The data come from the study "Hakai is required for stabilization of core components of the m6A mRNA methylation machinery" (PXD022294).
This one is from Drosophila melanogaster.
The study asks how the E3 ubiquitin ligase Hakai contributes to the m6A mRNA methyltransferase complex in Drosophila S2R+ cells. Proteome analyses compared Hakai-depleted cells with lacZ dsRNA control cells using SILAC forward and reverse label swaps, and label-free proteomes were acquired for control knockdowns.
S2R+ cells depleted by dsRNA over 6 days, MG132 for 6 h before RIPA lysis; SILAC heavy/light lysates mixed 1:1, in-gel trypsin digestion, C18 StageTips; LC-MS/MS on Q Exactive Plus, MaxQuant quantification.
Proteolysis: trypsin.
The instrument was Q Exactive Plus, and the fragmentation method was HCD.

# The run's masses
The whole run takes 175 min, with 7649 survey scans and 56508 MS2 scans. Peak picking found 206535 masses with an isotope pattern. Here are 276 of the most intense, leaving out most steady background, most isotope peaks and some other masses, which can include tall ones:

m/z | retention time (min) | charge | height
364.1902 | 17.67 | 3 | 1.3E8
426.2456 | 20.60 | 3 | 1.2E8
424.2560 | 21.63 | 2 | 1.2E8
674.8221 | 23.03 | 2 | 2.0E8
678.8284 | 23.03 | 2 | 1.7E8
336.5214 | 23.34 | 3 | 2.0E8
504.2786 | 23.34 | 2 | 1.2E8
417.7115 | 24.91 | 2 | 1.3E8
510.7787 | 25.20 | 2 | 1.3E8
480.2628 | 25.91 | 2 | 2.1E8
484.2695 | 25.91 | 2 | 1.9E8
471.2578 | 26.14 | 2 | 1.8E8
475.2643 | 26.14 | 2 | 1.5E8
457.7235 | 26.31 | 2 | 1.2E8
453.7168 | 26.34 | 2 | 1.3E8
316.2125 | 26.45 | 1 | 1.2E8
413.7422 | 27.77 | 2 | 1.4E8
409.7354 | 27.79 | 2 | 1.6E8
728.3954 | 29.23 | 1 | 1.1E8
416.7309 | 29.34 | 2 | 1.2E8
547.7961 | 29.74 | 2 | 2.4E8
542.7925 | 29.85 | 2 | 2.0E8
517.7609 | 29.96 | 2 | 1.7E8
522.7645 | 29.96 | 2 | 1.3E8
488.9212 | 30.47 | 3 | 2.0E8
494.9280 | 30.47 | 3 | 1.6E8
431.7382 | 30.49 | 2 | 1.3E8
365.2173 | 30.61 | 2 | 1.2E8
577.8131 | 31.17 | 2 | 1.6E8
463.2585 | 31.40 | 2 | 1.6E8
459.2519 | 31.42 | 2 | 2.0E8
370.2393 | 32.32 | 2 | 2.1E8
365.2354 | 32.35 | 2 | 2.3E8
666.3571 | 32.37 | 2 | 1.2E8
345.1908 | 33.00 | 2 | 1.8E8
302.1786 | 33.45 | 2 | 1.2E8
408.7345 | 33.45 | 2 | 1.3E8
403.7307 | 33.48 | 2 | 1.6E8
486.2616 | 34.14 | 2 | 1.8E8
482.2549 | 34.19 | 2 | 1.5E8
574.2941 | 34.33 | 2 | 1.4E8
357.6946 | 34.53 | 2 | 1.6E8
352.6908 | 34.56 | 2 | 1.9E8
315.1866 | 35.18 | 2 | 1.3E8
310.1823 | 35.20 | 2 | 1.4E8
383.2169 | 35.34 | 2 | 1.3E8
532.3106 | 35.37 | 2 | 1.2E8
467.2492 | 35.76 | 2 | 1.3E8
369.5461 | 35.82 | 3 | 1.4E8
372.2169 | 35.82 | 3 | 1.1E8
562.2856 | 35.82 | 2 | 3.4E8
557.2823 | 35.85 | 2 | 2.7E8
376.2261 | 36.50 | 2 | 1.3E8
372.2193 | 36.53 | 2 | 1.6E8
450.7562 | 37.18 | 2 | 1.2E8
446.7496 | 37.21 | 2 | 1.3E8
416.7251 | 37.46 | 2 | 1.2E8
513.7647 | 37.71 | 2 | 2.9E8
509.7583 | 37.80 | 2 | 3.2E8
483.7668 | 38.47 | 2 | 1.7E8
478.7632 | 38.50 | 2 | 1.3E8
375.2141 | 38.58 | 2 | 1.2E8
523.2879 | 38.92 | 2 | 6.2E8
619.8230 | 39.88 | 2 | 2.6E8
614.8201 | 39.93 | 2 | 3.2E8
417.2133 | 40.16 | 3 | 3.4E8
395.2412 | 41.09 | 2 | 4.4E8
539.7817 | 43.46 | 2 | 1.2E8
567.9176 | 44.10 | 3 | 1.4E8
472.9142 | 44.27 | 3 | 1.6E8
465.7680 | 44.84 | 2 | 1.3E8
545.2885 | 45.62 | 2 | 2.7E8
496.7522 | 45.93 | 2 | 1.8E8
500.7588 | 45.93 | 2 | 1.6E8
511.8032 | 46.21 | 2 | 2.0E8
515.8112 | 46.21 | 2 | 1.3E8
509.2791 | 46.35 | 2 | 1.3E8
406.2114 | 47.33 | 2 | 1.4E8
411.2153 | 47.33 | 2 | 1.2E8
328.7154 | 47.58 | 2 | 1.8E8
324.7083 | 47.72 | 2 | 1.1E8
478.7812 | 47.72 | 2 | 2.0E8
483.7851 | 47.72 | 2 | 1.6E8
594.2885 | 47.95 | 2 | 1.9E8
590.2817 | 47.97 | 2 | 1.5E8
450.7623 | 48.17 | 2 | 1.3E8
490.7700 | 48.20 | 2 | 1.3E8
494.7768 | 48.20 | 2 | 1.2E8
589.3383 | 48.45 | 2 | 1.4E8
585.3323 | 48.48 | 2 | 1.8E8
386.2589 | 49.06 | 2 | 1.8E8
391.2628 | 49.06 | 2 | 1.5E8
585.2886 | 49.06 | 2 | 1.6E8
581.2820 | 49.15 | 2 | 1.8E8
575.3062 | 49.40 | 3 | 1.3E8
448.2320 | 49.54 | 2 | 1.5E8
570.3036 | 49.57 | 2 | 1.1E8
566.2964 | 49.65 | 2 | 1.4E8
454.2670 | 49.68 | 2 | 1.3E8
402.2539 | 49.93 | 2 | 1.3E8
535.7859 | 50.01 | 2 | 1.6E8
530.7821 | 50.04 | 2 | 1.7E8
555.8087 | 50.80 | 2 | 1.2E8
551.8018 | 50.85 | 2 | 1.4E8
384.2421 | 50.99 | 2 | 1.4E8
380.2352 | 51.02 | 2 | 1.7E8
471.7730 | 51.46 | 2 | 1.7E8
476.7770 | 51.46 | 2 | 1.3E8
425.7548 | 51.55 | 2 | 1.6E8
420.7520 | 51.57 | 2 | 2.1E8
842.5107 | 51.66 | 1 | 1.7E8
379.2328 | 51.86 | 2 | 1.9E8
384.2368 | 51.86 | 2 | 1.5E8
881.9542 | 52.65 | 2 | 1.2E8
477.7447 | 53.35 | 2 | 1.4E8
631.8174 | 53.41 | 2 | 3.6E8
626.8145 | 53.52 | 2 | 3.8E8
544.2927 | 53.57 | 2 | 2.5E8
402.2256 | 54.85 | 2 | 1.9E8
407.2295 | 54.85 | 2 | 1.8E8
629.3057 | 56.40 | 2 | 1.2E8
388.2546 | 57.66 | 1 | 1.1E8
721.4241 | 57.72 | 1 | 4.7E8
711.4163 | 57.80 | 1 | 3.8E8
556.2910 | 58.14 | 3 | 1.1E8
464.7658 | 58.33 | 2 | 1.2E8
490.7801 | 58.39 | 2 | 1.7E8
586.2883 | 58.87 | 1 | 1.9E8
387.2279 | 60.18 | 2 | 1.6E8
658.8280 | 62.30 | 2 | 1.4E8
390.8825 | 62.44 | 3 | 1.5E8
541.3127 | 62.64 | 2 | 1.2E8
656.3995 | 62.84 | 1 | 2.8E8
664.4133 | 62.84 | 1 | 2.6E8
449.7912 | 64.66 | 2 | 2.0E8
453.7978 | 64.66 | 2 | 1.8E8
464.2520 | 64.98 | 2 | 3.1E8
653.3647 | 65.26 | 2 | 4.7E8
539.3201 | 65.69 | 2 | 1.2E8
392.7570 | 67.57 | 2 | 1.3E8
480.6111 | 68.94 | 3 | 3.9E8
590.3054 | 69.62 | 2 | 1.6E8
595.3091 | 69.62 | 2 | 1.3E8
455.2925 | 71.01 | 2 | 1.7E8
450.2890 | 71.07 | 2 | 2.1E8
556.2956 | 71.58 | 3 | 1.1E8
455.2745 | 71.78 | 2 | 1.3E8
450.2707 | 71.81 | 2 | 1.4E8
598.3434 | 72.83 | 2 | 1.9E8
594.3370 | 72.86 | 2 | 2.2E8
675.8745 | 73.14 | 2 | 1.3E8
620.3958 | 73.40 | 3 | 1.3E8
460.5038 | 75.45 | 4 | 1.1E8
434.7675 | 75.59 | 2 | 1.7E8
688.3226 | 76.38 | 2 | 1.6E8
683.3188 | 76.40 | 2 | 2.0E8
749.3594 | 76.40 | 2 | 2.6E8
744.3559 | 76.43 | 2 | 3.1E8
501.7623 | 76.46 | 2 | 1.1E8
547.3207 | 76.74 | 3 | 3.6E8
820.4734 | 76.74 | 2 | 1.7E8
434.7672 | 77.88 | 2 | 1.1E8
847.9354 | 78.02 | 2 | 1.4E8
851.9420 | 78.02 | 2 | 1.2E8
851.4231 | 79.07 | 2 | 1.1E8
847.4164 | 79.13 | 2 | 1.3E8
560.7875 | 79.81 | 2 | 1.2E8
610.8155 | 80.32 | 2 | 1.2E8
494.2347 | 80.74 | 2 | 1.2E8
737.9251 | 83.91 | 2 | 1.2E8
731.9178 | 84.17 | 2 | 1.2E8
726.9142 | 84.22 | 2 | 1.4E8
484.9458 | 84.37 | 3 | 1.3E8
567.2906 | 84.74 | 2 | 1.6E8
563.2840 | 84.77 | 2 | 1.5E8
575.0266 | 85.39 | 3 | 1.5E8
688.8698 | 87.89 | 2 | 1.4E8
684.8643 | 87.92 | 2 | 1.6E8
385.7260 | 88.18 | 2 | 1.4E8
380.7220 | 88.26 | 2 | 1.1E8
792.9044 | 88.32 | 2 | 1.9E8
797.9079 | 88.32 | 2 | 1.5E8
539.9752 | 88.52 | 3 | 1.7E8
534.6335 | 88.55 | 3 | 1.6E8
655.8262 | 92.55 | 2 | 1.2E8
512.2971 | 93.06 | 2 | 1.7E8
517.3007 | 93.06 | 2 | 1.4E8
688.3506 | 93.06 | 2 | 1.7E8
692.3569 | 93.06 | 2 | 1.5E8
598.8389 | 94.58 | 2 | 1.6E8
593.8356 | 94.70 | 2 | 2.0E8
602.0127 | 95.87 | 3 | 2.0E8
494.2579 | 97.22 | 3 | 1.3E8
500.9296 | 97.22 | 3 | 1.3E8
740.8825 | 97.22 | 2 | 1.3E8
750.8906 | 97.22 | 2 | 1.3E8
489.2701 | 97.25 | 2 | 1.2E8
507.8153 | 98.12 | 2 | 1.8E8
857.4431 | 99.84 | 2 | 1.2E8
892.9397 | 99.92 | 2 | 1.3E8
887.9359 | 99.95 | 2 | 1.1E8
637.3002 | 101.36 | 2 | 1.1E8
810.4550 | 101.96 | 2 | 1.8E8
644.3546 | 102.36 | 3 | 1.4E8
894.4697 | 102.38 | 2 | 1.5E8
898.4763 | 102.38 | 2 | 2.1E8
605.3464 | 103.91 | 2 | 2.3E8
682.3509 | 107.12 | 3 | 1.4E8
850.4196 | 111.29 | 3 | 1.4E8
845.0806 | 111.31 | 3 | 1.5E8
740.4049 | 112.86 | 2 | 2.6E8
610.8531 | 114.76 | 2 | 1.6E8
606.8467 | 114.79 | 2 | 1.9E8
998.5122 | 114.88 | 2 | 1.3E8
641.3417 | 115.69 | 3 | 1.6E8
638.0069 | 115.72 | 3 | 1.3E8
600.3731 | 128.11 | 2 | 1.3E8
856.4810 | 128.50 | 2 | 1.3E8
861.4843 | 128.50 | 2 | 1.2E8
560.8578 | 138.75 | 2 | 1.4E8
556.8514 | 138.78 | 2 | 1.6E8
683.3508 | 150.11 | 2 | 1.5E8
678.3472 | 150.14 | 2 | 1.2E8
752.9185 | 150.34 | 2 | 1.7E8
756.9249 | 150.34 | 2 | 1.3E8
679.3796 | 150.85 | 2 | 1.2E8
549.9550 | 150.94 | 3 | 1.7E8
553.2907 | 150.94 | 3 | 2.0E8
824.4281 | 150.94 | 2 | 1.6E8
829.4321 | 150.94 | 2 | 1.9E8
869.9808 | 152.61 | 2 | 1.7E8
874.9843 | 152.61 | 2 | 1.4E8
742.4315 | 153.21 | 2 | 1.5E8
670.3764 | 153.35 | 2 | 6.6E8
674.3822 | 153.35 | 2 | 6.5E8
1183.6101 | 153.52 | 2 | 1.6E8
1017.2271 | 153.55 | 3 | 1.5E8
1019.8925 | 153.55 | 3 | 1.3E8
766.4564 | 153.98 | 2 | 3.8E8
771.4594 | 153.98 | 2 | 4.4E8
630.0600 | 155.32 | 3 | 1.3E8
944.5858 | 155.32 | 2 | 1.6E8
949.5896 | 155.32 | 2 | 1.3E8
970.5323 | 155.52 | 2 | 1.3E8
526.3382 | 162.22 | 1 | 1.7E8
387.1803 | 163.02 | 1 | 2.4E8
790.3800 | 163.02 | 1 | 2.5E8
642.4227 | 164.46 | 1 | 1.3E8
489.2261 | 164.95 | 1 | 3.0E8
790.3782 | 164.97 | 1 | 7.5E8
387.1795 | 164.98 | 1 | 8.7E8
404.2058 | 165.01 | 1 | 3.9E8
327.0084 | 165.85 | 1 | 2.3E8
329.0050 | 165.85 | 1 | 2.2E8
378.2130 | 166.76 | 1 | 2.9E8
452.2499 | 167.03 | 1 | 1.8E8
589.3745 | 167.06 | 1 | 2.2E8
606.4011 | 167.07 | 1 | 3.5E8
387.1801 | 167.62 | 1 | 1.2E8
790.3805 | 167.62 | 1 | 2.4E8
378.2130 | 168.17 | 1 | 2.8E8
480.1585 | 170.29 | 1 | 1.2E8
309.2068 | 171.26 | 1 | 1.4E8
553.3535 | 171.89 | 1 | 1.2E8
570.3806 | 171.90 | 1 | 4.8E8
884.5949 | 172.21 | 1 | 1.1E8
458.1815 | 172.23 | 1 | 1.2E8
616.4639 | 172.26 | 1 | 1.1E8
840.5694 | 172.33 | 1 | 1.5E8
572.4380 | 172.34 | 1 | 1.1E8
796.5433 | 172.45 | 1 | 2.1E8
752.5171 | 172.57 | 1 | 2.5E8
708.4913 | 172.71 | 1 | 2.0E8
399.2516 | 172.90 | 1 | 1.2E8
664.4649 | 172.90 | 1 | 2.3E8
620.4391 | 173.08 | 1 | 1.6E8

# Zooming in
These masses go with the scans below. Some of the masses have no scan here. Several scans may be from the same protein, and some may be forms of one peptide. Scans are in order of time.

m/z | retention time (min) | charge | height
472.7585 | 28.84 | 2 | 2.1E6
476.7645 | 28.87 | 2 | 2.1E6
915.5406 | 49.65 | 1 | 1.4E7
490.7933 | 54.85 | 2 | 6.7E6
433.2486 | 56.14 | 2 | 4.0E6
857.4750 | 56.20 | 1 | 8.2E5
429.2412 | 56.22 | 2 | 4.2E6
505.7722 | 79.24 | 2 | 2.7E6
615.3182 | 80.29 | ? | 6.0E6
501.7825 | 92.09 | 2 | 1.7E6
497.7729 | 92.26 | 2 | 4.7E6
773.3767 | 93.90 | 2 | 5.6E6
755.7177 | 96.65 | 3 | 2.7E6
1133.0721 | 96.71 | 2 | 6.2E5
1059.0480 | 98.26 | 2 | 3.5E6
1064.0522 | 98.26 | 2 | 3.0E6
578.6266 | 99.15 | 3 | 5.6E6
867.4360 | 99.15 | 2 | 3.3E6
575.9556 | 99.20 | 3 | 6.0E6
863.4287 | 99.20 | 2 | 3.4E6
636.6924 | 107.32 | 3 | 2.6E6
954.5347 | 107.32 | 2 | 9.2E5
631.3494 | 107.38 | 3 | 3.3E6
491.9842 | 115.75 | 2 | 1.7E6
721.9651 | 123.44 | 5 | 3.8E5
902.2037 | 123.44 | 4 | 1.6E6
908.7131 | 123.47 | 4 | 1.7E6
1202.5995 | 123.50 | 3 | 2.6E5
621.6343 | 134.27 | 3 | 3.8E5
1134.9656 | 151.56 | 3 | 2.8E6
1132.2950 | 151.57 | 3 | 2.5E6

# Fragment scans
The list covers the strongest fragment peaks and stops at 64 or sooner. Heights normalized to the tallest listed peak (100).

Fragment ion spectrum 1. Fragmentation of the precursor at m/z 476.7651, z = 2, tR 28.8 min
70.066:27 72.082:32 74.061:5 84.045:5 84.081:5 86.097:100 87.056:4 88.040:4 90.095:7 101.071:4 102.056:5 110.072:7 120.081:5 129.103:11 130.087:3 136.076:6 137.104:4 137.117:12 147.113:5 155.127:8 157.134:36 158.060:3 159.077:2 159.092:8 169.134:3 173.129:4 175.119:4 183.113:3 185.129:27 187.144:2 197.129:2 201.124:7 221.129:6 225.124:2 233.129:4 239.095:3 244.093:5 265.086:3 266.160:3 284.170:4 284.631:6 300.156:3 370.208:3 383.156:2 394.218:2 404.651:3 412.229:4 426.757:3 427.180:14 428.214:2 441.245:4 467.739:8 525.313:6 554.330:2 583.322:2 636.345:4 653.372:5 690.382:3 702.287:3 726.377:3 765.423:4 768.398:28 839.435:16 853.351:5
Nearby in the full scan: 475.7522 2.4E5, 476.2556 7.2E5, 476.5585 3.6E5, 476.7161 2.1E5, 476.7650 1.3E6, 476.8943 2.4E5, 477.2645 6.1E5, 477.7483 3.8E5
Candidate sequences:
- LADQLQEK[Label:13C(6)15N(2)] [near certain]
Source protein: Misexpression suppressor of ras 6, isoform B (MESR6, M9PI97)
Peak labels:
84.045: imm E-H2O
86.097: imm L/I
88.040: imm D
101.071: imm Q
102.056: imm E
137.117: y1-H2O+
155.127: y1+
157.134: a2+
185.129: b2+
244.093: internal DQ
266.160: y2-H2O+
284.170: y2+
300.156: b3+
370.208: internal QLQ
394.218: y3-H2O+
412.229: y3+
428.214: b4+
525.313: y4+
636.345: y5-NH3+
653.372: y5+
768.398: y6+
839.435: y7+

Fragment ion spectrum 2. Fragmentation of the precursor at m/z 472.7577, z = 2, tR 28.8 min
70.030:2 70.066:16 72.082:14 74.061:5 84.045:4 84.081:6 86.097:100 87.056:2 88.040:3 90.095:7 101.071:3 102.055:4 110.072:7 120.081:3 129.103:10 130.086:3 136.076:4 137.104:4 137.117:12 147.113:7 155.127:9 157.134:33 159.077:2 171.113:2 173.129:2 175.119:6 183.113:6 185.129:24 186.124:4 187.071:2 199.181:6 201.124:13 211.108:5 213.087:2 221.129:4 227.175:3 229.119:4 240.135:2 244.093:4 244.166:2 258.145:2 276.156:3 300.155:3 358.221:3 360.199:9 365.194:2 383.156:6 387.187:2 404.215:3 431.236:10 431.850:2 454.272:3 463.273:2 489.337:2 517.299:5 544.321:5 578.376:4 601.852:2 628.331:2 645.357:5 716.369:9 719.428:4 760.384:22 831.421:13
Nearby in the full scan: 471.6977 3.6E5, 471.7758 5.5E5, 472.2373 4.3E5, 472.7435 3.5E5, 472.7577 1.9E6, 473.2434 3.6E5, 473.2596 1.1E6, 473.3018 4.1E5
Against scan 1, this peptide measures about 8.01 Da lighter. Shared peaks include that scan's b2+ and b3+. Shifted by that mass: scan 1's y1+ to 147.113, y2+ to 276.156, y3+ to 404.215, y4+ to 517.299, y5+ to 645.357.
Candidate sequences:
- LADQLQEK [near certain]
Source protein: Misexpression suppressor of ras 6, isoform B (MESR6, M9PI97)
Peak labels:
84.045: imm E-H2O
84.081: imm K-NH3
86.097: imm L/I
88.040: imm D
101.071: imm Q
102.055: imm E
129.103: y1-H2O+
130.086: y1-NH3+
147.113: y1+
157.134: a2+
159.077: internal AD-CO
185.129: b2+
187.071: internal AD
244.093: internal DQ
258.145: y2-H2O+
276.156: y2+
300.155: b3+
387.187: y3-NH3+
404.215: y3+
517.299: y4+
628.331: y5-NH3+
645.357: y5+
760.384: y6+
831.421: y7+

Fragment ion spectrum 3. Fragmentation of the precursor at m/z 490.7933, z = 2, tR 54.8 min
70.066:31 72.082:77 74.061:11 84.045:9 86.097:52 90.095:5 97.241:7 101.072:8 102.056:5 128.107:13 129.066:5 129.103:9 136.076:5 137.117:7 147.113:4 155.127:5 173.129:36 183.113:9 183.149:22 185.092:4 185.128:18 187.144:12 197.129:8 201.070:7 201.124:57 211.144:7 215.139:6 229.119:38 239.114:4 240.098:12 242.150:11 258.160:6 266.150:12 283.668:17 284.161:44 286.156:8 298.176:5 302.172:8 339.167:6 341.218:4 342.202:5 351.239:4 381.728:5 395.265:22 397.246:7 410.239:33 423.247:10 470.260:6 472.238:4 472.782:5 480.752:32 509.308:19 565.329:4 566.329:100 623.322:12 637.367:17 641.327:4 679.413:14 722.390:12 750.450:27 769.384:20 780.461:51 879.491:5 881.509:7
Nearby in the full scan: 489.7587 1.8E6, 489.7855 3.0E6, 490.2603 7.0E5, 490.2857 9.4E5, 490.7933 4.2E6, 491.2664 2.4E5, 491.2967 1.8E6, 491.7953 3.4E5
Candidate sequences:
- VTTLPNGLR[Label:13C(6)15N(4)] [near certain]
Source protein: Mitochondrial-processing peptidase subunit alpha (Mppa, Q7K3W2)
Peak labels:
70.066: imm P
72.082: imm V
74.061: imm T
86.097: imm L/I
173.129: a2+
183.113: b2-H2O+
183.149: internal LP-CO
185.128: y1+
187.144: internal TL-CO
197.129: internal TL-H2O
201.124: b2+
211.144: internal LP
215.139: internal TL
283.668: y5++
284.161: b3-H2O+
302.172: b3+
381.728: y7-H2O++
397.246: b4-H2O+
566.329: y5+
679.413: y6+
780.461: y7+
881.509: y8+

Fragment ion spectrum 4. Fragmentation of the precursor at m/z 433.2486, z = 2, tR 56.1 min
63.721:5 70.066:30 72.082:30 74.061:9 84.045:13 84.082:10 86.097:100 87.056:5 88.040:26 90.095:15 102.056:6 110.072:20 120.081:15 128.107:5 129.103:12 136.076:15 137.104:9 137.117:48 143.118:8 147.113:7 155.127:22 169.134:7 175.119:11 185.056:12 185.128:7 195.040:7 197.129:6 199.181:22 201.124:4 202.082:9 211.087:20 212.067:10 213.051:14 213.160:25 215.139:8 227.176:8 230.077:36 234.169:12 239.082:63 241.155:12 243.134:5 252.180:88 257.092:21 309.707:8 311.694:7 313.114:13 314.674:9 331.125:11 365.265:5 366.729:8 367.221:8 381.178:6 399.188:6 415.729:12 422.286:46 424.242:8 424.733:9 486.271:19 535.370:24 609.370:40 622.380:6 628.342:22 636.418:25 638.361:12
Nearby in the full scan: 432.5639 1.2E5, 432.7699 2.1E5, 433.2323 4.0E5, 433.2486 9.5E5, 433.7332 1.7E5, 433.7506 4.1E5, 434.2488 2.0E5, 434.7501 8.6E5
Candidate sequences:
- DNTLGLPK[Label:13C(6)15N(2)] [near certain]
Source protein: Mitochondrial-processing peptidase subunit alpha (Mppa, Q7K3W2)
Peak labels:
70.066: imm P
74.061: imm T
86.097: imm L/I
87.056: imm N
88.040: a1+
137.117: y1-H2O+
155.127: y1+
197.129: internal TL-H2O
202.082: a2+
212.067: b2-H2O+
213.051: b2-NH3+
215.139: internal TL
230.077: b2+
234.169: y2-H2O+
252.180: y2+
309.707: y6-H2O++
313.114: b3-H2O+
331.125: b3+
365.265: y3+
366.729: y7-H2O++
367.221: y7-NH3++
422.286: y4+
424.242: parent-H2O++
424.733: parent-NH3++
535.370: y5+
636.418: y6+

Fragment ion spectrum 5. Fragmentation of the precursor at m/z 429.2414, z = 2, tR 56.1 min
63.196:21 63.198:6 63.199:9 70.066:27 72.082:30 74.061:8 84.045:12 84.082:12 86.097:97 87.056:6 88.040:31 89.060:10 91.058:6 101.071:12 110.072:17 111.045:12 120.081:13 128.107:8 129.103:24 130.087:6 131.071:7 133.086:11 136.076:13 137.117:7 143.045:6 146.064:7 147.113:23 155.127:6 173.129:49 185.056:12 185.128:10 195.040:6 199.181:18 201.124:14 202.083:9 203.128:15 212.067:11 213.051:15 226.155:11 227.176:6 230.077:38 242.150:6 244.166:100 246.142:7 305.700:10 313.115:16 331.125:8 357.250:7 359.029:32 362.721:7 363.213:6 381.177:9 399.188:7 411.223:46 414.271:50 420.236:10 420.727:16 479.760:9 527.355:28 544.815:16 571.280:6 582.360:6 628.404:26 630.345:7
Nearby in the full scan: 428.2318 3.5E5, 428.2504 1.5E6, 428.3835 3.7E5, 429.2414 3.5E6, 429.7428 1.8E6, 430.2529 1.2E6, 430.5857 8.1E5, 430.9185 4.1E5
Against scan 4, the neutral mass is about 8.01 Da lighter. Shared peaks include scan 4's b2+ and b3+. Shifted by that mass: scan 4's y1+ to 147.113, y2+ to 244.166, y3+ to 357.250, y4+ to 414.271, y5+ to 527.355.
Candidate sequences:
- DNTLGLPK [near certain]
Source protein: Mitochondrial-processing peptidase subunit alpha (Mppa, Q7K3W2)
Peak labels:
70.066: imm P
74.061: imm T
84.082: imm K-NH3
86.097: imm L/I
87.056: imm N
88.040: a1+
129.103: y1-H2O+
130.087: y1-NH3+
147.113: y1+
202.083: a2+
212.067: b2-H2O+
213.051: b2-NH3+
226.155: y2-H2O+
230.077: b2+
244.166: y2+
305.700: y6-H2O++
313.115: b3-H2O+
331.125: b3+
357.250: y3+
362.721: y7-H2O++
363.213: y7-NH3++
414.271: y4+
420.236: parent-H2O++
420.727: parent-NH3++
527.355: y5+
628.404: y6+

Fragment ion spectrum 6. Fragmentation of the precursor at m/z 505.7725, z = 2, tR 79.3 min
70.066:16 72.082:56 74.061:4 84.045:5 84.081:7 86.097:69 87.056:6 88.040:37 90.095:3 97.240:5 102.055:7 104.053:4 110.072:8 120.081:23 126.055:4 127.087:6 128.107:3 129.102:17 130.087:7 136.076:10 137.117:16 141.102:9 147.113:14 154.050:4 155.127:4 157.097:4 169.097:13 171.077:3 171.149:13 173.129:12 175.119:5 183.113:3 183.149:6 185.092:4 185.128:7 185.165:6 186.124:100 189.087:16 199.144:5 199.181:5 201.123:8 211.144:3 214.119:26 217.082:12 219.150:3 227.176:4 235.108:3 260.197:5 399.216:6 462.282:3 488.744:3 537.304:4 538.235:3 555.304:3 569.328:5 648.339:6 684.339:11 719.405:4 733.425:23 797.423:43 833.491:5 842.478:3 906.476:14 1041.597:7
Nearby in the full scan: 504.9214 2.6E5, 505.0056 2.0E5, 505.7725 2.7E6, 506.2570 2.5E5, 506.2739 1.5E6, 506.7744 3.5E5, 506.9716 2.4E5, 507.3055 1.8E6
Candidate sequences:
- NVLM[Oxidation]NYLK [near certain]
Source protein: Mitochondrial-processing peptidase subunit alpha (Mppa, Q7K3W2)
Peak labels:
72.082: imm V
84.081: imm K-NH3
86.097: imm L/I
87.056: a1+
104.053: imm M
129.102: y1-H2O+
130.087: y1-NH3+
136.076: imm Y
147.113: y1+
186.124: a2+
214.119: b2+
260.197: y2+
399.216: y6++
537.304: y4+
538.235: internal LM[Oxidation]NY
684.339: y5+
733.425: y6-CH4SO+
797.423: y6+

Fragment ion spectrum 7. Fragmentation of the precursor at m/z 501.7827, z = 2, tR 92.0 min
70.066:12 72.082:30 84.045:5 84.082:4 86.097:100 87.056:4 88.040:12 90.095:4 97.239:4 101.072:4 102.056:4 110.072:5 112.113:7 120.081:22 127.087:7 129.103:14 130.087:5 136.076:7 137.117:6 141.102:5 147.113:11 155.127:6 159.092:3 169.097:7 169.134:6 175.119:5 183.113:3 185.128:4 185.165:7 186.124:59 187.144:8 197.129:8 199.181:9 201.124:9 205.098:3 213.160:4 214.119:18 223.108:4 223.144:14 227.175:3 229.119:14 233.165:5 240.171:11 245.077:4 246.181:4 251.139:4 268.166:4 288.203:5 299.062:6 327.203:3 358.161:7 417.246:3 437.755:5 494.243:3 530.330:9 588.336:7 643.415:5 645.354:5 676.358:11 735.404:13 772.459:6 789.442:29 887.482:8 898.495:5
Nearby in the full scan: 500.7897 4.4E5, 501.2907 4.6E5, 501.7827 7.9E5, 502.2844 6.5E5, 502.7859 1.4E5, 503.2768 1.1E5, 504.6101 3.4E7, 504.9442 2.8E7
Candidate sequences: no reliable match

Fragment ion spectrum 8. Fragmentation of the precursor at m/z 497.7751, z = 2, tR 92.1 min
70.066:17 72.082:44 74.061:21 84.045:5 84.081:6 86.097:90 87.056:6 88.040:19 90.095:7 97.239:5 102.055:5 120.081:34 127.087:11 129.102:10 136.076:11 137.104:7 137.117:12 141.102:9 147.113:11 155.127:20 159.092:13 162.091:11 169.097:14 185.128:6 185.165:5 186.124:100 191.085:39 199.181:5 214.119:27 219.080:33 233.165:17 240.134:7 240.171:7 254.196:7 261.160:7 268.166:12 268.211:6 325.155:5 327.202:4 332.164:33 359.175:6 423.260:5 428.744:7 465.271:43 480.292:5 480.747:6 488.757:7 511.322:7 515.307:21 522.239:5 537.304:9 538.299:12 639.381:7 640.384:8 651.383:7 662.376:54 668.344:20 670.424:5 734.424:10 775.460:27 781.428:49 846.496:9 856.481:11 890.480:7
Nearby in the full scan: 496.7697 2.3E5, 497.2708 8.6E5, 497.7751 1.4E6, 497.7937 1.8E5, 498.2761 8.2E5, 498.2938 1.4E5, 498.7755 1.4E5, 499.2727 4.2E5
Relative to scan 6, the neutral mass is about 15.99 Da lighter. Shared peaks include that scan's b2+, y1+ and y4+. Moved by the same mass: scan 6's y5+ to 668.344, y6+ to 781.428.
Candidate sequences:
- NVLMNYLK [near certain]
Source protein: Mitochondrial-processing peptidase subunit alpha (Mppa, Q7K3W2)
Peak labels:
72.082: imm V
84.081: imm K-NH3
86.097: imm L/I
87.056: a1+
129.102: y1-H2O+
136.076: imm Y
147.113: y1+
186.124: a2+
214.119: b2+
327.202: b3+
359.175: internal LMN
423.260: y3+
522.239: internal LMNY
537.304: y4+
668.344: y5+
781.428: y6+

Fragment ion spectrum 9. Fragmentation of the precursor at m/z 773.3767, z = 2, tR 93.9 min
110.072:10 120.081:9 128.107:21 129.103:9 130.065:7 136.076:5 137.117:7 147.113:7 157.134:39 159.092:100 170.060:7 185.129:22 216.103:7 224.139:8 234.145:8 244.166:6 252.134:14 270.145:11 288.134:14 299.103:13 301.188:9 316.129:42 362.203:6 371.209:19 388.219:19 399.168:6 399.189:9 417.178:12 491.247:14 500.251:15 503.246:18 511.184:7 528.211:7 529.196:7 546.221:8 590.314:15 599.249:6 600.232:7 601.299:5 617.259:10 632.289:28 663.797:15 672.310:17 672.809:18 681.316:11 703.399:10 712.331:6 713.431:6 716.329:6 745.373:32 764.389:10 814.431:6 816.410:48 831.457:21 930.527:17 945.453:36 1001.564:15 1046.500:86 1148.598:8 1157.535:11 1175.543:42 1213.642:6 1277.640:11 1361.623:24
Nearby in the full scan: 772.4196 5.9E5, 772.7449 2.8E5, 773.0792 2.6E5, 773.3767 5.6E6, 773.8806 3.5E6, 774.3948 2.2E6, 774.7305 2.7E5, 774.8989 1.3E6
Candidate sequences:
- AIWETEALEDSGPK [near certain]
Source protein: Mitochondrial-processing peptidase subunit alpha (Mppa, Q7K3W2)
Peak labels:
129.103: y1-H2O+
147.113: y1+
157.134: a2+
159.092: imm W
185.129: b2+
244.166: y2+
288.134: internal WE-CO
301.188: y3+
316.129: internal WE
371.209: b3+
388.219: y4+
399.168: internal WET-H2O
417.178: internal WET
500.251: b4+
503.246: y5+
546.221: internal WETE
601.299: b5+
632.289: y6+
672.310: y12-H2O++
672.809: y12-NH3++
681.316: y12++
712.331: b6-H2O+
745.373: y7+
816.410: y8+
945.453: y9+
1046.500: y10+
1157.535: y11-H2O+
1175.543: y11+
1361.623: y12+

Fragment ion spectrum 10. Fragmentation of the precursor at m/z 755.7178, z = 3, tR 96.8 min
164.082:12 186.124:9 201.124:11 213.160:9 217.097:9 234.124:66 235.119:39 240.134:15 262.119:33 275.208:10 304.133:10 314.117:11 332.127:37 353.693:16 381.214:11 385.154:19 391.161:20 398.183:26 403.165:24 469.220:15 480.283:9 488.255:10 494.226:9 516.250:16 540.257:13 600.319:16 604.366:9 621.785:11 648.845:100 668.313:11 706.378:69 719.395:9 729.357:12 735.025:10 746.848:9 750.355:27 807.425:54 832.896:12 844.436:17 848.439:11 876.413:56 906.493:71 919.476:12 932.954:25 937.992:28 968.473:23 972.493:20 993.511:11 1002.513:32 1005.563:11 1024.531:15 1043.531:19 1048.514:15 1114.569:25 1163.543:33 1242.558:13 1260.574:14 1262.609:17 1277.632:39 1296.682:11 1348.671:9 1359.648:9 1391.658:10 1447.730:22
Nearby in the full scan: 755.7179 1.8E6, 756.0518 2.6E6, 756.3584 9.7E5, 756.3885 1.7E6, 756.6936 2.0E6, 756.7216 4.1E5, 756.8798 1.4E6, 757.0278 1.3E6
Candidate sequences:
- NFEGLEKPDETVVTPEVYAK [very likely]
Source protein: Misexpression suppressor of ras 6, isoform B (MESR6, M9PI97)
Peak labels:
201.124: y2-NH3+
234.124: a2+
262.119: b2+
353.693: y6++
381.214: y3+
391.161: b3+
480.283: y4+
621.785: b11-H2O++
706.378: y6+
807.425: y7+
906.493: y8+
937.992: y17++
993.511: y18-H2O++
1002.513: y18++
1005.563: y9+
1242.558: b11-H2O+
1260.574: b11+
1359.648: b12+
1447.730: y13+

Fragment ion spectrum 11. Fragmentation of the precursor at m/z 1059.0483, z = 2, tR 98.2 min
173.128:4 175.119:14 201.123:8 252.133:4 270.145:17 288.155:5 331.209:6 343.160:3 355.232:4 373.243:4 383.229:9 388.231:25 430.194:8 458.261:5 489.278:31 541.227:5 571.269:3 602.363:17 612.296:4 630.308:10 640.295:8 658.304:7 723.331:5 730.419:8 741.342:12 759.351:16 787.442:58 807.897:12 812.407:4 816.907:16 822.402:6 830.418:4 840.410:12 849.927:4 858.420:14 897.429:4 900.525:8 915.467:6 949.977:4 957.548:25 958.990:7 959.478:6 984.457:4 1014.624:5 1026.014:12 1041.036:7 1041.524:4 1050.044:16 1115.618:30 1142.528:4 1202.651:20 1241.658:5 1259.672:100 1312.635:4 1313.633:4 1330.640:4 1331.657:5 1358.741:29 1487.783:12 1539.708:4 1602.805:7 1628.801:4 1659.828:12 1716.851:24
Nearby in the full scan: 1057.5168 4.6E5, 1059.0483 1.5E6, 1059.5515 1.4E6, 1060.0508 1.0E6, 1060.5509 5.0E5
Candidate sequences:
- VTSLGGDEVGSGTGIGQITGGVR [near certain]
Source protein: Mitochondrial-processing peptidase subunit alpha (Mppa, Q7K3W2)
Peak labels:
173.128: a2+
175.119: y1+
201.123: b2+
270.145: b3-H2O+
288.155: b3+
331.209: y3+
343.160: internal LGGD
383.229: b4-H2O+
388.231: y4+
458.261: b5+
489.278: y5+
602.363: y6+
612.296: b7-H2O+
630.308: b7+
730.419: y7+
741.342: b8-H2O+
759.351: b8+
787.442: y8+
830.418: y18++
840.410: b9-H2O+
849.927: y19-H2O++
858.420: b9+
897.429: b10-H2O+
900.525: y9+
915.467: y20++
949.977: y21-H2O++
957.548: y10+
958.990: y21++
984.457: b11-H2O+
1050.044: parent-H2O++
1115.618: y12+
1142.528: b13-H2O+
1202.651: y13+
1241.658: y14-H2O+
1259.672: y14+
1312.635: b15-H2O+
1313.633: b15-H2O+ isotope
1330.640: b15+
1358.741: y15+
1487.783: y16+
1602.805: y17+
1628.801: b18+
1659.828: y18+
1716.851: y19+

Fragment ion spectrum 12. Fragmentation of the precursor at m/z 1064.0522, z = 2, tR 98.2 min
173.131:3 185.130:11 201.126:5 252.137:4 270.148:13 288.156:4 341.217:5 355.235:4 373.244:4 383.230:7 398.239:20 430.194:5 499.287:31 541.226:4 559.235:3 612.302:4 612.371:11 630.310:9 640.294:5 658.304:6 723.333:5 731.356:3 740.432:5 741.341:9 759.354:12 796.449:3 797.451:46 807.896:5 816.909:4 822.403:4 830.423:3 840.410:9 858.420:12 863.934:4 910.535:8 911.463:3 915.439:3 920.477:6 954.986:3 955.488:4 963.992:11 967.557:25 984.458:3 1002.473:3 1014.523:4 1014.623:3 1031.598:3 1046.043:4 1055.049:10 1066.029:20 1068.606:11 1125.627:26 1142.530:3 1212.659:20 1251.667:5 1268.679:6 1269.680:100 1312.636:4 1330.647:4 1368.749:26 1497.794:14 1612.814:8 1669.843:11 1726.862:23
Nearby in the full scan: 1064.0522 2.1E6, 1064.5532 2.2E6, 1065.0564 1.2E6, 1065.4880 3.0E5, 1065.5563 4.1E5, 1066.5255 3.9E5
Relative to scan 11, this peptide measures about 10.01 Da heavier. The peaks in common include that scan's b2+, b3+, b7+, b8+, b9+ and b15+. Shifted by that mass: that scan's y1+ to 185.130, y3+ to 341.217, y4+ to 398.239, y5+ to 499.287, y6+ to 612.371.
Candidate sequences:
- VTSLGGDEVGSGTGIGQITGGVR[Label:13C(6)15N(4)] [near certain]
Source protein: Mitochondrial-processing peptidase subunit alpha (Mppa, Q7K3W2)
Peak labels:
173.131: a2+
185.130: y1+
201.126: b2+
270.148: b3-H2O+
288.156: b3+
341.217: y3+
383.230: b4-H2O+
398.239: y4+
499.287: y5+
612.302: b7-H2O+
612.371: y6+
630.310: b7+
731.356: a8+
740.432: y7+
741.341: b8-H2O+
759.354: b8+
797.451: y8+
830.423: a9+
840.410: b9-H2O+
858.420: b9+
863.934: y19++
910.535: y9+
911.463: y20-H2O++
915.439: b10+
920.477: y20++
954.986: y21-H2O++
955.488: y21-H2O++ isotope
963.992: y21++
967.557: y10+
984.458: b11-H2O+
1002.473: b11+
1014.523: y22++
1055.049: parent-H2O++
1068.606: y11+
1125.627: y12+
1142.530: b13-H2O+
1212.659: y13+
1251.667: y14-H2O+
1269.680: y14+
1312.636: b15-H2O+
1330.647: b15+
1368.749: y15+
1497.794: y16+
1612.814: y17+
1669.843: y18+
1726.862: y19+

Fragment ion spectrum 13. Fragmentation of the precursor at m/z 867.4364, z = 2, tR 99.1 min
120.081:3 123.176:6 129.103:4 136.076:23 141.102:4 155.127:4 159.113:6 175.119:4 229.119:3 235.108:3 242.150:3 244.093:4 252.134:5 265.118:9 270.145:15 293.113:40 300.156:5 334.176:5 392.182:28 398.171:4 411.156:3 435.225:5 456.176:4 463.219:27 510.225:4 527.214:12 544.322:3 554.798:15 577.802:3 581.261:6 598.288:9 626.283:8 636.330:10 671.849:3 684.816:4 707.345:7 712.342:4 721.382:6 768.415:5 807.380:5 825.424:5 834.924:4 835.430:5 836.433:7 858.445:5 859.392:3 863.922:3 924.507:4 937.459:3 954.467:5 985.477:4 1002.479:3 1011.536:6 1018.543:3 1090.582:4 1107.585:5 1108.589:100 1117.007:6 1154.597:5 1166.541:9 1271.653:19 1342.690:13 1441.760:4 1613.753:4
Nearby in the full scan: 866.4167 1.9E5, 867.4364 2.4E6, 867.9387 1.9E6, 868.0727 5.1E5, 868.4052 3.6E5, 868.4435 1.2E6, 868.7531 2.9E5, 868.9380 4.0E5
Candidate sequences:
- YEVAYPSGVSHFLEK[Label:13C(6)15N(2)] [near certain]
Source protein: Mitochondrial-processing peptidase subunit alpha (Mppa, Q7K3W2)
Peak labels:
120.081: imm F
136.076: imm Y
155.127: y1+
229.119: internal EV
235.108: internal AY
265.118: a2+
293.113: b2+
300.156: internal EVA
334.176: internal VAY
392.182: b3+
435.225: a4+
463.219: b4+
544.322: y4+
554.798: y10++
598.288: a5+
626.283: b5+
636.330: y11++
671.849: y12++
721.382: y13++
768.415: y6+
924.507: y8+
1011.536: y9+
1090.582: y10-H2O+
1108.589: y10+
1271.653: y11+
1342.690: y12+
1441.760: y13+

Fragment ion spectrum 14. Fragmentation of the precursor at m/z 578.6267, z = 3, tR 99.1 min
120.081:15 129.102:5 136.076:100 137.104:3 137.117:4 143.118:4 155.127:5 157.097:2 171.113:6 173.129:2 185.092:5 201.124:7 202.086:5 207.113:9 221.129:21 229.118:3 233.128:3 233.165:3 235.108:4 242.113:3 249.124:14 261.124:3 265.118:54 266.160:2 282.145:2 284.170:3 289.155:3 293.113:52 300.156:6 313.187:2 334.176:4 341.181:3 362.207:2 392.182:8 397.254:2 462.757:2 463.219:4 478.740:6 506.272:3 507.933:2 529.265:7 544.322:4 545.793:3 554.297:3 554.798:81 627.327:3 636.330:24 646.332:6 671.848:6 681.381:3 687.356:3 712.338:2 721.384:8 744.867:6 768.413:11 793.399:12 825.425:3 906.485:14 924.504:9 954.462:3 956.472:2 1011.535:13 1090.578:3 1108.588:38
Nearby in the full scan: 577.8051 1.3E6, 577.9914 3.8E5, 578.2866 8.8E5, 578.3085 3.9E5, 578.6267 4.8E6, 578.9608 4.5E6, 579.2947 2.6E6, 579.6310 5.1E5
Same neutral mass as scan 13, at another charge and at about the same time. Shared peaks include scan 13's y6+, y8+, y9+, y10+, y10++, y11++, y12++ and y13++.
Candidate sequences:
- YEVAYPSGVSHFLEK[Label:13C(6)15N(2)] [near certain]
Source protein: Mitochondrial-processing peptidase subunit alpha (Mppa, Q7K3W2)
Peak labels:
120.081: imm F
129.102: internal GV-CO
136.076: imm Y
137.117: y1-H2O+
143.118: internal VA-CO
155.127: y1+
157.097: internal GV
171.113: internal VA
185.092: internal PS
201.124: internal EV-CO
207.113: internal AY-CO
229.118: internal EV
233.128: internal YP-CO
235.108: internal AY
242.113: internal PSG
261.124: internal YP
265.118: a2+
266.160: y2-H2O+
282.145: internal EVA-H2O
284.170: y2+
293.113: b2+
300.156: internal EVA
334.176: internal VAY
341.181: internal PSGV
392.182: b3+
397.254: y3+
462.757: y8++
463.219: b4+
506.272: y9++
544.322: y4+
545.793: y10-H2O++
554.798: y10++
627.327: y11-H2O++
636.330: y11++
671.848: y12++
681.381: y5+
721.384: y13++
768.413: y6+
906.485: y8-H2O+
924.504: y8+
1011.535: y9+
1090.578: y10-H2O+
1108.588: y10+

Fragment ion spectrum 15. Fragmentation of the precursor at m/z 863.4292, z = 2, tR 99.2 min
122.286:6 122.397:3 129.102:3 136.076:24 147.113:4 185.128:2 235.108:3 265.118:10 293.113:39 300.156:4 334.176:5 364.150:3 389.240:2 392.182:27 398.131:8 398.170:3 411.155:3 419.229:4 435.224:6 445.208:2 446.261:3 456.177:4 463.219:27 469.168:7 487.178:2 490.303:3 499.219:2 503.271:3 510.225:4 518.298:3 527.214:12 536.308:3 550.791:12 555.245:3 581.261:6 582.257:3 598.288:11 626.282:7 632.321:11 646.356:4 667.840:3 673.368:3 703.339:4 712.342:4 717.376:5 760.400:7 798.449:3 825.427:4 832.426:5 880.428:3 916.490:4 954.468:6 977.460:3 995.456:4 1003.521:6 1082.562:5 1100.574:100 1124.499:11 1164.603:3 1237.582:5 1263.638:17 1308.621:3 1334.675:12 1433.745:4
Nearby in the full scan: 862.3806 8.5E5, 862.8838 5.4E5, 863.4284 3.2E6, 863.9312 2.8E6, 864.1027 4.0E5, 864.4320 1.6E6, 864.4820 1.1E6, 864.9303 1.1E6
Against scan 13, this peptide measures about 8.01 Da lighter. The peaks in common include scan 13's b2+, b3+, b4+ and b5+. Shifted by that mass: scan 13's y1+ to 147.113, y4+ to 536.308, y6+ to 760.400, y8+ to 916.490, y9+ to 1003.521.
Candidate sequences:
- YEVAYPSGVSHFLEK [near certain]
Source protein: Mitochondrial-processing peptidase subunit alpha (Mppa, Q7K3W2)
Peak labels:
129.102: y1-H2O+
136.076: imm Y
147.113: y1+
235.108: internal AY
265.118: a2+
293.113: b2+
300.156: internal EVA
334.176: internal VAY
389.240: y3+
392.182: b3+
435.224: a4+
445.208: b4-H2O+
463.219: b4+
518.298: y4-H2O+
536.308: y4+
550.791: y10++
598.288: a5+
626.282: b5+
632.321: y11++
667.840: y12++
673.368: y5+
717.376: y13++
760.400: y6+
916.490: y8+
1003.521: y9+
1082.562: y10-H2O+
1100.574: y10+
1263.638: y11+
1334.675: y12+
1433.745: y13+

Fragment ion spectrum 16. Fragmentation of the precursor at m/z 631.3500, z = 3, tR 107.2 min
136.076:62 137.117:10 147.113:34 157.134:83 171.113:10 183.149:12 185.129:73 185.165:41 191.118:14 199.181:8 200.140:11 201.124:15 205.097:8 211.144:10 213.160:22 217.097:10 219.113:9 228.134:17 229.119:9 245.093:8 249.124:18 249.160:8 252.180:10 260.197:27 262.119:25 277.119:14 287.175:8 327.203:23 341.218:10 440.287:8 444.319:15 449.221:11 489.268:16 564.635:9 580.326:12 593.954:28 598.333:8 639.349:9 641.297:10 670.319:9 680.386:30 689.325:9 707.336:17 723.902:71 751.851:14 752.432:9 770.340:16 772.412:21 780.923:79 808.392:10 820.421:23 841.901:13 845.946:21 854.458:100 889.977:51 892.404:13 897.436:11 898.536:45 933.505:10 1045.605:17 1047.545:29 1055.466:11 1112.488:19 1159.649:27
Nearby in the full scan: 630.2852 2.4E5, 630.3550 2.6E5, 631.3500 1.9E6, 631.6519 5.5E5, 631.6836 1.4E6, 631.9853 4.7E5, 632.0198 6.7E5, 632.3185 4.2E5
Candidate sequences:
- LAFNSTVNFPNKDAILK [near certain]
Source protein: Mitochondrial-processing peptidase subunit alpha (Mppa, Q7K3W2)
Peak labels:
147.113: y1+
157.134: a2+
185.129: b2+
191.118: internal AF-CO
201.124: internal TV
219.113: internal AF
260.197: y2+
262.119: internal FN
444.319: y4+
580.326: y10++
639.349: internal PNKDAI
680.386: y12++
723.902: y13++
772.412: y14-NH3++
780.923: y14++
845.946: y15-NH3++
854.458: y15++
889.977: y16++
898.536: y8+
1045.605: y9+
1159.649: y10+

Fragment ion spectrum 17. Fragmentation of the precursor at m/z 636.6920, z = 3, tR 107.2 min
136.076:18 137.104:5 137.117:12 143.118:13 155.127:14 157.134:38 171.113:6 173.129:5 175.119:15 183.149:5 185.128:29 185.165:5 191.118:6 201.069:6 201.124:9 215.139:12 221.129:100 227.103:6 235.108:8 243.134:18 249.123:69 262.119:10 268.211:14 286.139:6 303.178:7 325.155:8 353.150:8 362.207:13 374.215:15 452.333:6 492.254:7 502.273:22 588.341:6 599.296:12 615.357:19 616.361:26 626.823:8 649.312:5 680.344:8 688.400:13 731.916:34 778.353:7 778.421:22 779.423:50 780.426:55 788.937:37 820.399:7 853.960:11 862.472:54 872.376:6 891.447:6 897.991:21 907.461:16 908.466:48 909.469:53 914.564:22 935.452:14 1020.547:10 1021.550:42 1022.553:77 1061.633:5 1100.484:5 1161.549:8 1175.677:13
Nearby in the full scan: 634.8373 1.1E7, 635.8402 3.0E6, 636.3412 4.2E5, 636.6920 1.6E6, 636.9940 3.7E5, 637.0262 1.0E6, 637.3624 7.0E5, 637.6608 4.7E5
Against scan 16, this peptide measures about 16.03 Da heavier. Shared peaks include scan 16's b2+. Shifted by that mass, divided by the ion's charge: scan 16's y8+ to 914.564, y9+ to 1061.633, y10+ to 1175.677, y10++ to 588.341, y12++ to 688.400.
Candidate sequences:
- LAFNSTVNFPNK[Label:13C(6)15N(2)]DAILK[Label:13C(6)15N(2)] [near certain]
Source protein: Mitochondrial-processing peptidase subunit alpha (Mppa, Q7K3W2)
Peak labels:
137.117: y1-H2O+
155.127: y1+
157.134: a2+
185.128: b2+
268.211: y2+
452.333: y4+
588.341: y10++
688.400: y12++
731.916: y13++
780.426: y14-NH3++
788.937: y14++
853.960: y15-NH3++
862.472: y15++
897.991: y16++
914.564: y8+
1061.633: y9+
1175.677: y10+

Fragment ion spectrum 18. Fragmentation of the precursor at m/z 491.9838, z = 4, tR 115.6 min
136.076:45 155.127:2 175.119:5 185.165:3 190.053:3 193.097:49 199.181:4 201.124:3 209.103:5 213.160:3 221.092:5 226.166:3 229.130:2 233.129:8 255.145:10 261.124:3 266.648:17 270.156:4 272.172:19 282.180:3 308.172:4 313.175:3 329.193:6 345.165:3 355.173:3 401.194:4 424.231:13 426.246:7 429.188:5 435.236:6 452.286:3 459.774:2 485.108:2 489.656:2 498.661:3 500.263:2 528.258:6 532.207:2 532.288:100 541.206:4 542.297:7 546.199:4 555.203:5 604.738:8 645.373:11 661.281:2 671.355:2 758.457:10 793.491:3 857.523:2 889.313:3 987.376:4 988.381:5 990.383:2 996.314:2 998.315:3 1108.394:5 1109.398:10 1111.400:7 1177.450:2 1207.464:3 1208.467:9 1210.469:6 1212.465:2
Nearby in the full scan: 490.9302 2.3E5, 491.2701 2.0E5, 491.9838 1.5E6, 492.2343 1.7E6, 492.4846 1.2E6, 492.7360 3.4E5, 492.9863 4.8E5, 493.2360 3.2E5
Candidate sequences: unidentified

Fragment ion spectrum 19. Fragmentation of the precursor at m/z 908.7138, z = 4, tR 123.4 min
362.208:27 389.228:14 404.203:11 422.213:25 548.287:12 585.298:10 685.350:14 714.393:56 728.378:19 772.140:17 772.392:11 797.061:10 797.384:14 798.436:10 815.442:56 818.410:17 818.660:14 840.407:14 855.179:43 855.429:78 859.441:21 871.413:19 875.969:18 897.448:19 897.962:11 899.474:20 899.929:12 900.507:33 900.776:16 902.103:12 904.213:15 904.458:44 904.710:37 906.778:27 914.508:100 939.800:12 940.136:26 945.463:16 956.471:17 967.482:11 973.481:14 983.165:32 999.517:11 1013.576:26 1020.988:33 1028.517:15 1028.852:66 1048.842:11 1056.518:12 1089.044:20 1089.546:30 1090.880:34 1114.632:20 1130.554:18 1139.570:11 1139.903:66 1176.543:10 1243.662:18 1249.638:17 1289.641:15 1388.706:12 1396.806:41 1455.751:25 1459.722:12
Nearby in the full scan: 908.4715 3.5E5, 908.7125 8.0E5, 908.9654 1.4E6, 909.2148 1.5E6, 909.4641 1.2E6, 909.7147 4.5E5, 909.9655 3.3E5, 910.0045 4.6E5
Candidate sequences:
- TIFWHLEEER[Label:13C(6)15N(4)]NFEGLEK[Label:13C(6)15N(2)]PDETVVTPEVYAK[Label:13C(6)15N(2)] [near certain]
Source protein: Misexpression suppressor of ras 6, isoform B (MESR6, M9PI97)
Peak labels:
362.208: b3+
389.228: y3+
548.287: b4+
685.350: b5+
714.393: y6+
728.378: y13++
797.061: b19+++
798.436: b6+
815.442: y7+
818.410: y27++++
818.660: y27++++ isotope
855.179: y28++++
855.429: y28++++ isotope
859.441: y22+++
871.413: b13++
899.929: b14++
904.213: parent-H2O++++
904.458: parent-NH3++++
904.710: parent-NH3++++ isotope
906.778: b22+++
914.508: y8+
939.800: b23+++
940.136: b23+++ isotope
945.463: y24+++
956.471: b15++
973.481: b24+++
983.165: y25+++
1013.576: y9+
1020.988: b16++
1028.517: a8+
1028.852: y26+++
1048.842: b26+++
1056.518: b8+
1089.044: b17++
1089.546: b17++ isotope
1090.880: y27+++
1114.632: y10+
1139.903: y28+++
1243.662: y11+
1455.751: y13+
1459.722: b24++

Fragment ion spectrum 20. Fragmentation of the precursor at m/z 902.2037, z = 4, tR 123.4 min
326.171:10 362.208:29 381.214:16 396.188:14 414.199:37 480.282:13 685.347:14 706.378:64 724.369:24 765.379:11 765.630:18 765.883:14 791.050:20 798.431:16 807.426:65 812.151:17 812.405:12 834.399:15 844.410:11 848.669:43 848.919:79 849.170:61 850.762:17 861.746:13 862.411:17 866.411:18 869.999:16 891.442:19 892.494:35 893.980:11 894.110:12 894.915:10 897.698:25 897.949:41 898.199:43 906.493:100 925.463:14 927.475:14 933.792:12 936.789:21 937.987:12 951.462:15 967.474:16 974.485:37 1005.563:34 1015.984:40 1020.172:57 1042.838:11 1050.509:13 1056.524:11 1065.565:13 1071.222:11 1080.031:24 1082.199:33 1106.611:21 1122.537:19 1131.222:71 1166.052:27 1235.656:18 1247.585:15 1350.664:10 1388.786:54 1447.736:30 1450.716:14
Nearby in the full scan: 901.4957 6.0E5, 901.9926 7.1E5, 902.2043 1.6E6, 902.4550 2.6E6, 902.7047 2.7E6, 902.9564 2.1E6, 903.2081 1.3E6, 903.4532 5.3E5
Against scan 10, the neutral mass is about 1340.65 Da heavier. Shared peaks include scan 10's y3+, y4+, y6+, y7+, y8+, y9+, y13+ and y17++.
Candidate sequences:
- TIFWHLEEERNFEGLEKPDETVVTPEVYAK [near certain]
Source protein: Misexpression suppressor of ras 6, isoform B (MESR6, M9PI97)
Peak labels:
326.171: internal PEV
362.208: b3+
381.214: y3+
480.282: y4+
685.347: b5+
706.378: y6+
724.369: y13++
791.050: b19+++
798.431: b6+
807.426: y7+
848.669: y28++++
848.919: y28++++ isotope
849.170: y28++++ 2nd isotope
850.762: y22+++
866.411: b13++
894.915: b14++
897.698: parent-H2O++++
897.949: parent-NH3++++
898.199: parent-NH3++++ isotope
906.493: y8+
927.475: b7+
933.792: b23+++
936.789: y24+++
937.987: y17++
951.462: b15++
967.474: b24+++
974.485: y25+++
1005.563: y9+
1015.984: b16++
1020.172: y26+++
1042.838: b26+++
1056.524: b8+
1080.031: b17++
1082.199: y27+++
1106.611: y10+
1131.222: y28+++
1235.656: y11+
1447.736: y13+
1450.716: b24++

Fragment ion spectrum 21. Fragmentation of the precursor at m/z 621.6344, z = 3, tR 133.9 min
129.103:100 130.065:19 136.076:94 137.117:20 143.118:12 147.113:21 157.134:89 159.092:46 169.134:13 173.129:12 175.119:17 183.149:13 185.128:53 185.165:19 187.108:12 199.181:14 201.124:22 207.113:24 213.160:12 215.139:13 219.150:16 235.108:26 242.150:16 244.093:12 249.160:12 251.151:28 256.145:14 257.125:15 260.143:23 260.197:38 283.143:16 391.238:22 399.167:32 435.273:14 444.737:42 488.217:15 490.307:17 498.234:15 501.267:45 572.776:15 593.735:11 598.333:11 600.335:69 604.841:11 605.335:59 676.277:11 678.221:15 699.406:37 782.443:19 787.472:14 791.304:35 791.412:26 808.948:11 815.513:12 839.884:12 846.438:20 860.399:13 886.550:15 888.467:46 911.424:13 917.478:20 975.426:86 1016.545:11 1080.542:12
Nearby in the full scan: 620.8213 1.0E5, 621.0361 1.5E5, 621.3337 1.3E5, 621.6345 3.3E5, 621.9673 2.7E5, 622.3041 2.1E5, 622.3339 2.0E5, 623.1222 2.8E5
Candidate sequences:
- AILHYM[Oxidation]DDPWDVMKL [near certain]
Source protein: Misexpression suppressor of ras 6, isoform B (MESR6, M9PI97)
Peak labels:
136.076: imm Y
157.134: a2+
159.092: imm W
185.128: b2+
251.151: internal LH
260.143: internal MK
260.197: y2+
391.238: y3+
399.167: internal DPW
435.273: b4+
444.737: y7++
488.217: b8++
490.307: y4+
498.234: internal PWDV
598.333: b5+
605.335: y5+
791.412: y6+
839.884: y13++
860.399: b7+
888.467: y7+
911.424: b8-CH4SO+
975.426: b8+

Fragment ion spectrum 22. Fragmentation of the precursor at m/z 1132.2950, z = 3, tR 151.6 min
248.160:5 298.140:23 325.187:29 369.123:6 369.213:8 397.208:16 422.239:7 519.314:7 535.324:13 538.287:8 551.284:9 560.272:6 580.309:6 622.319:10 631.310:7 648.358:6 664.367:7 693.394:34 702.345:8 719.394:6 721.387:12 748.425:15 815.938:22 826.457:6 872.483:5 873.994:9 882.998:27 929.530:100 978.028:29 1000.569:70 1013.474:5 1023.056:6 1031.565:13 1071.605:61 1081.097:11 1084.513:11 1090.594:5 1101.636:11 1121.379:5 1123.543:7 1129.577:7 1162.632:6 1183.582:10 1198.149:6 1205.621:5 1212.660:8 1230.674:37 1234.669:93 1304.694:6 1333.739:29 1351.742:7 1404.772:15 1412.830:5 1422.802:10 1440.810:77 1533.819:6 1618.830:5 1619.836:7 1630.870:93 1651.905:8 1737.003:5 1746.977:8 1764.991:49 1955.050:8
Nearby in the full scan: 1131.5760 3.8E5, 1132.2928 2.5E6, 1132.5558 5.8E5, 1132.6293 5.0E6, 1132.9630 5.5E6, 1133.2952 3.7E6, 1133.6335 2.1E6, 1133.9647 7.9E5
Candidate sequences:
- EIVTHLPPLTEPLPNLPEAVYAAPLAESAITK [near certain]
Source protein: Mitochondrial-processing peptidase subunit alpha (Mppa, Q7K3W2)
Peak labels:
248.160: y2+
298.140: internal PEA
325.187: internal LPN
397.208: internal PEAV
422.239: internal PLPN
519.314: y5+
535.324: internal PLPNL
538.287: internal PPLTE
551.284: internal PNLPE
560.272: internal PEAVY
580.309: b5+
622.319: internal PNLPEA
631.310: internal PEAVYA
648.358: y6+
664.367: b12++
693.394: b6+
719.394: y7+
815.938: y16++
826.457: b15++
872.483: y17++
873.994: b16-H2O++
882.998: b16++
929.530: y9+
978.028: y19++
1023.056: b19-NH3++
1031.565: b19++
1071.605: y11+
1081.097: b20++
1101.636: b10+
1162.632: b21++
1198.149: b22++
1212.660: b11-H2O+
1230.674: b11+
1234.669: y12+
1333.739: y13+
1351.742: y26++
1404.772: y14+
1422.802: b13-H2O+
1440.810: b13+
1533.819: y15+
1630.870: y16+
1651.905: b15+
1737.003: a16+
1746.977: b16-H2O+
1764.991: b16+
1955.050: y19+

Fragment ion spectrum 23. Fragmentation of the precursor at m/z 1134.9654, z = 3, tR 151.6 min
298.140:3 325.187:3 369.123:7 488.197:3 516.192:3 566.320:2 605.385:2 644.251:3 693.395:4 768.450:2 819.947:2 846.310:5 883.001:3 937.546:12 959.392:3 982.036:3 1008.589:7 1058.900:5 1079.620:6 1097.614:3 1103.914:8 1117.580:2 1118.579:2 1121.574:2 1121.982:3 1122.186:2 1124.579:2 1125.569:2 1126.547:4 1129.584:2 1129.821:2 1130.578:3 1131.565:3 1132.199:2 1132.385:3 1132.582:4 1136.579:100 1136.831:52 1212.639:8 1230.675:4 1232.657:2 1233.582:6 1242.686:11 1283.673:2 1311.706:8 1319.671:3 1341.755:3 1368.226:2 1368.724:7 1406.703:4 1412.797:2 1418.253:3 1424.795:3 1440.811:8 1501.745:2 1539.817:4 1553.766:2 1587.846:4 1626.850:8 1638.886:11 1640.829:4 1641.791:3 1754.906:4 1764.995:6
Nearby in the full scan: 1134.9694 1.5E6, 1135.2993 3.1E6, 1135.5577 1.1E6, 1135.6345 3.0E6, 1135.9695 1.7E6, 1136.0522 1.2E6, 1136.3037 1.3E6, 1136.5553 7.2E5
Against scan 22, this peptide measures about 8.01 Da heavier. Shared peaks include that scan's b6+, b11+, b13+, b16+ and b16++. Shifted by that mass: that scan's y9+ to 937.546, y11+ to 1079.620, y12+ to 1242.686, y13+ to 1341.755, y14+ to 1412.797.
Candidate sequences:
- EIVTHLPPLTEPLPNLPEAVYAAPLAESAITK[Label:13C(6)15N(2)] [very likely]
Source protein: Mitochondrial-processing peptidase subunit alpha (Mppa, Q7K3W2)
Peak labels:
298.140: internal PEA
325.187: internal LPN
693.395: b6+
819.947: y16++
883.001: b16++
937.546: y9+
982.036: y19++
1008.589: y10+
1079.620: y11+
1230.675: b11+
1242.686: y12+
1341.755: y13+
1412.797: y14+
1440.811: b13+
1638.886: y16+
1764.995: b16+

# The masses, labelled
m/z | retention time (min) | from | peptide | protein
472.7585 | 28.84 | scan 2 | LADQLQEK | MESR6
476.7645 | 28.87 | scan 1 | LADQLQEK[Label:13C(6)15N(2)] | MESR6
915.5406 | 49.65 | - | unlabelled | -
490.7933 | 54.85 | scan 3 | VTTLPNGLR[Label:13C(6)15N(4)] | Mppa
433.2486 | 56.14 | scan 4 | DNTLGLPK[Label:13C(6)15N(2)] | Mppa
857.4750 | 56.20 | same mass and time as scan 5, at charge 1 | DNTLGLPK | Mppa
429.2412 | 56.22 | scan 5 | DNTLGLPK | Mppa
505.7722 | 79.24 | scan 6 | NVLM[Oxidation]NYLK | Mppa
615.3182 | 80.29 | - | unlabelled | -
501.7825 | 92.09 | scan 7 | unlabelled | -
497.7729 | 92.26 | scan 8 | NVLMNYLK | Mppa
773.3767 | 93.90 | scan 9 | AIWETEALEDSGPK | Mppa
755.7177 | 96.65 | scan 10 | NFEGLEKPDETVVTPEVYAK | MESR6
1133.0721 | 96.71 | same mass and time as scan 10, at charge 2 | NFEGLEKPDETVVTPEVYAK | MESR6
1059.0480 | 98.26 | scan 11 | VTSLGGDEVGSGTGIGQITGGVR | Mppa
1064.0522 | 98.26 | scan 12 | VTSLGGDEVGSGTGIGQITGGVR[Label:13C(6)15N(4)] | Mppa
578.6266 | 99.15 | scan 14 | YEVAYPSGVSHFLEK[Label:13C(6)15N(2)] | Mppa
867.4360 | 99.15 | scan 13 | YEVAYPSGVSHFLEK[Label:13C(6)15N(2)] | Mppa
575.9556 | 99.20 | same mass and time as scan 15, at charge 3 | YEVAYPSGVSHFLEK | Mppa
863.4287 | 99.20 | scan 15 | YEVAYPSGVSHFLEK | Mppa
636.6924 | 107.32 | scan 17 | LAFNSTVNFPNK[Label:13C(6)15N(2)]DAILK[Label:13C(6)15N(2)] | Mppa
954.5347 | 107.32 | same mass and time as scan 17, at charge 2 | LAFNSTVNFPNK[Label:13C(6)15N(2)]DAILK[Label:13C(6)15N(2)] | Mppa
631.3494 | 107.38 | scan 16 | LAFNSTVNFPNKDAILK | Mppa
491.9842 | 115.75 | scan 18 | unlabelled | -
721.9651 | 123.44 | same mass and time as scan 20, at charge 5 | TIFWHLEEERNFEGLEKPDETVVTPEVYAK | MESR6
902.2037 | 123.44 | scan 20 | TIFWHLEEERNFEGLEKPDETVVTPEVYAK | MESR6
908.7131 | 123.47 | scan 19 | TIFWHLEEER[Label:13C(6)15N(4)]NFEGLEK[Label:13C(6)15N(2)]PDETVVTPEVYAK[Label:13C(6)15N(2)] | MESR6
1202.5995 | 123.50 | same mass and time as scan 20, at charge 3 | TIFWHLEEERNFEGLEKPDETVVTPEVYAK | MESR6
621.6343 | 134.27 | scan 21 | AILHYM[Oxidation]DDPWDVMKL | MESR6
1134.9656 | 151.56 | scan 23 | EIVTHLPPLTEPLPNLPEAVYAAPLAESAITK[Label:13C(6)15N(2)] | Mppa
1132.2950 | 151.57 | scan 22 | EIVTHLPPLTEPLPNLPEAVYAAPLAESAITK | Mppa

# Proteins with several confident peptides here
- Scans 1, 2, 10, 19, 20 and 21: 4 peptides of Misexpression suppressor of ras 6, isoform B (MESR6, M9PI97). These scans cover residues 337-366, 370-377 and 470-484 of its 484 residues.
- Scans 3, 4, 5, 6, 8, 9, 11, 12, 13, 14, 15, 16, 17, 22 and 23: 8 peptides of Mitochondrial-processing peptidase subunit alpha (Mppa, Q7K3W2). These scans cover residues 28-50, 64-104, 127-158, 243-250, 263-270 and 303-316 of its 556 residues.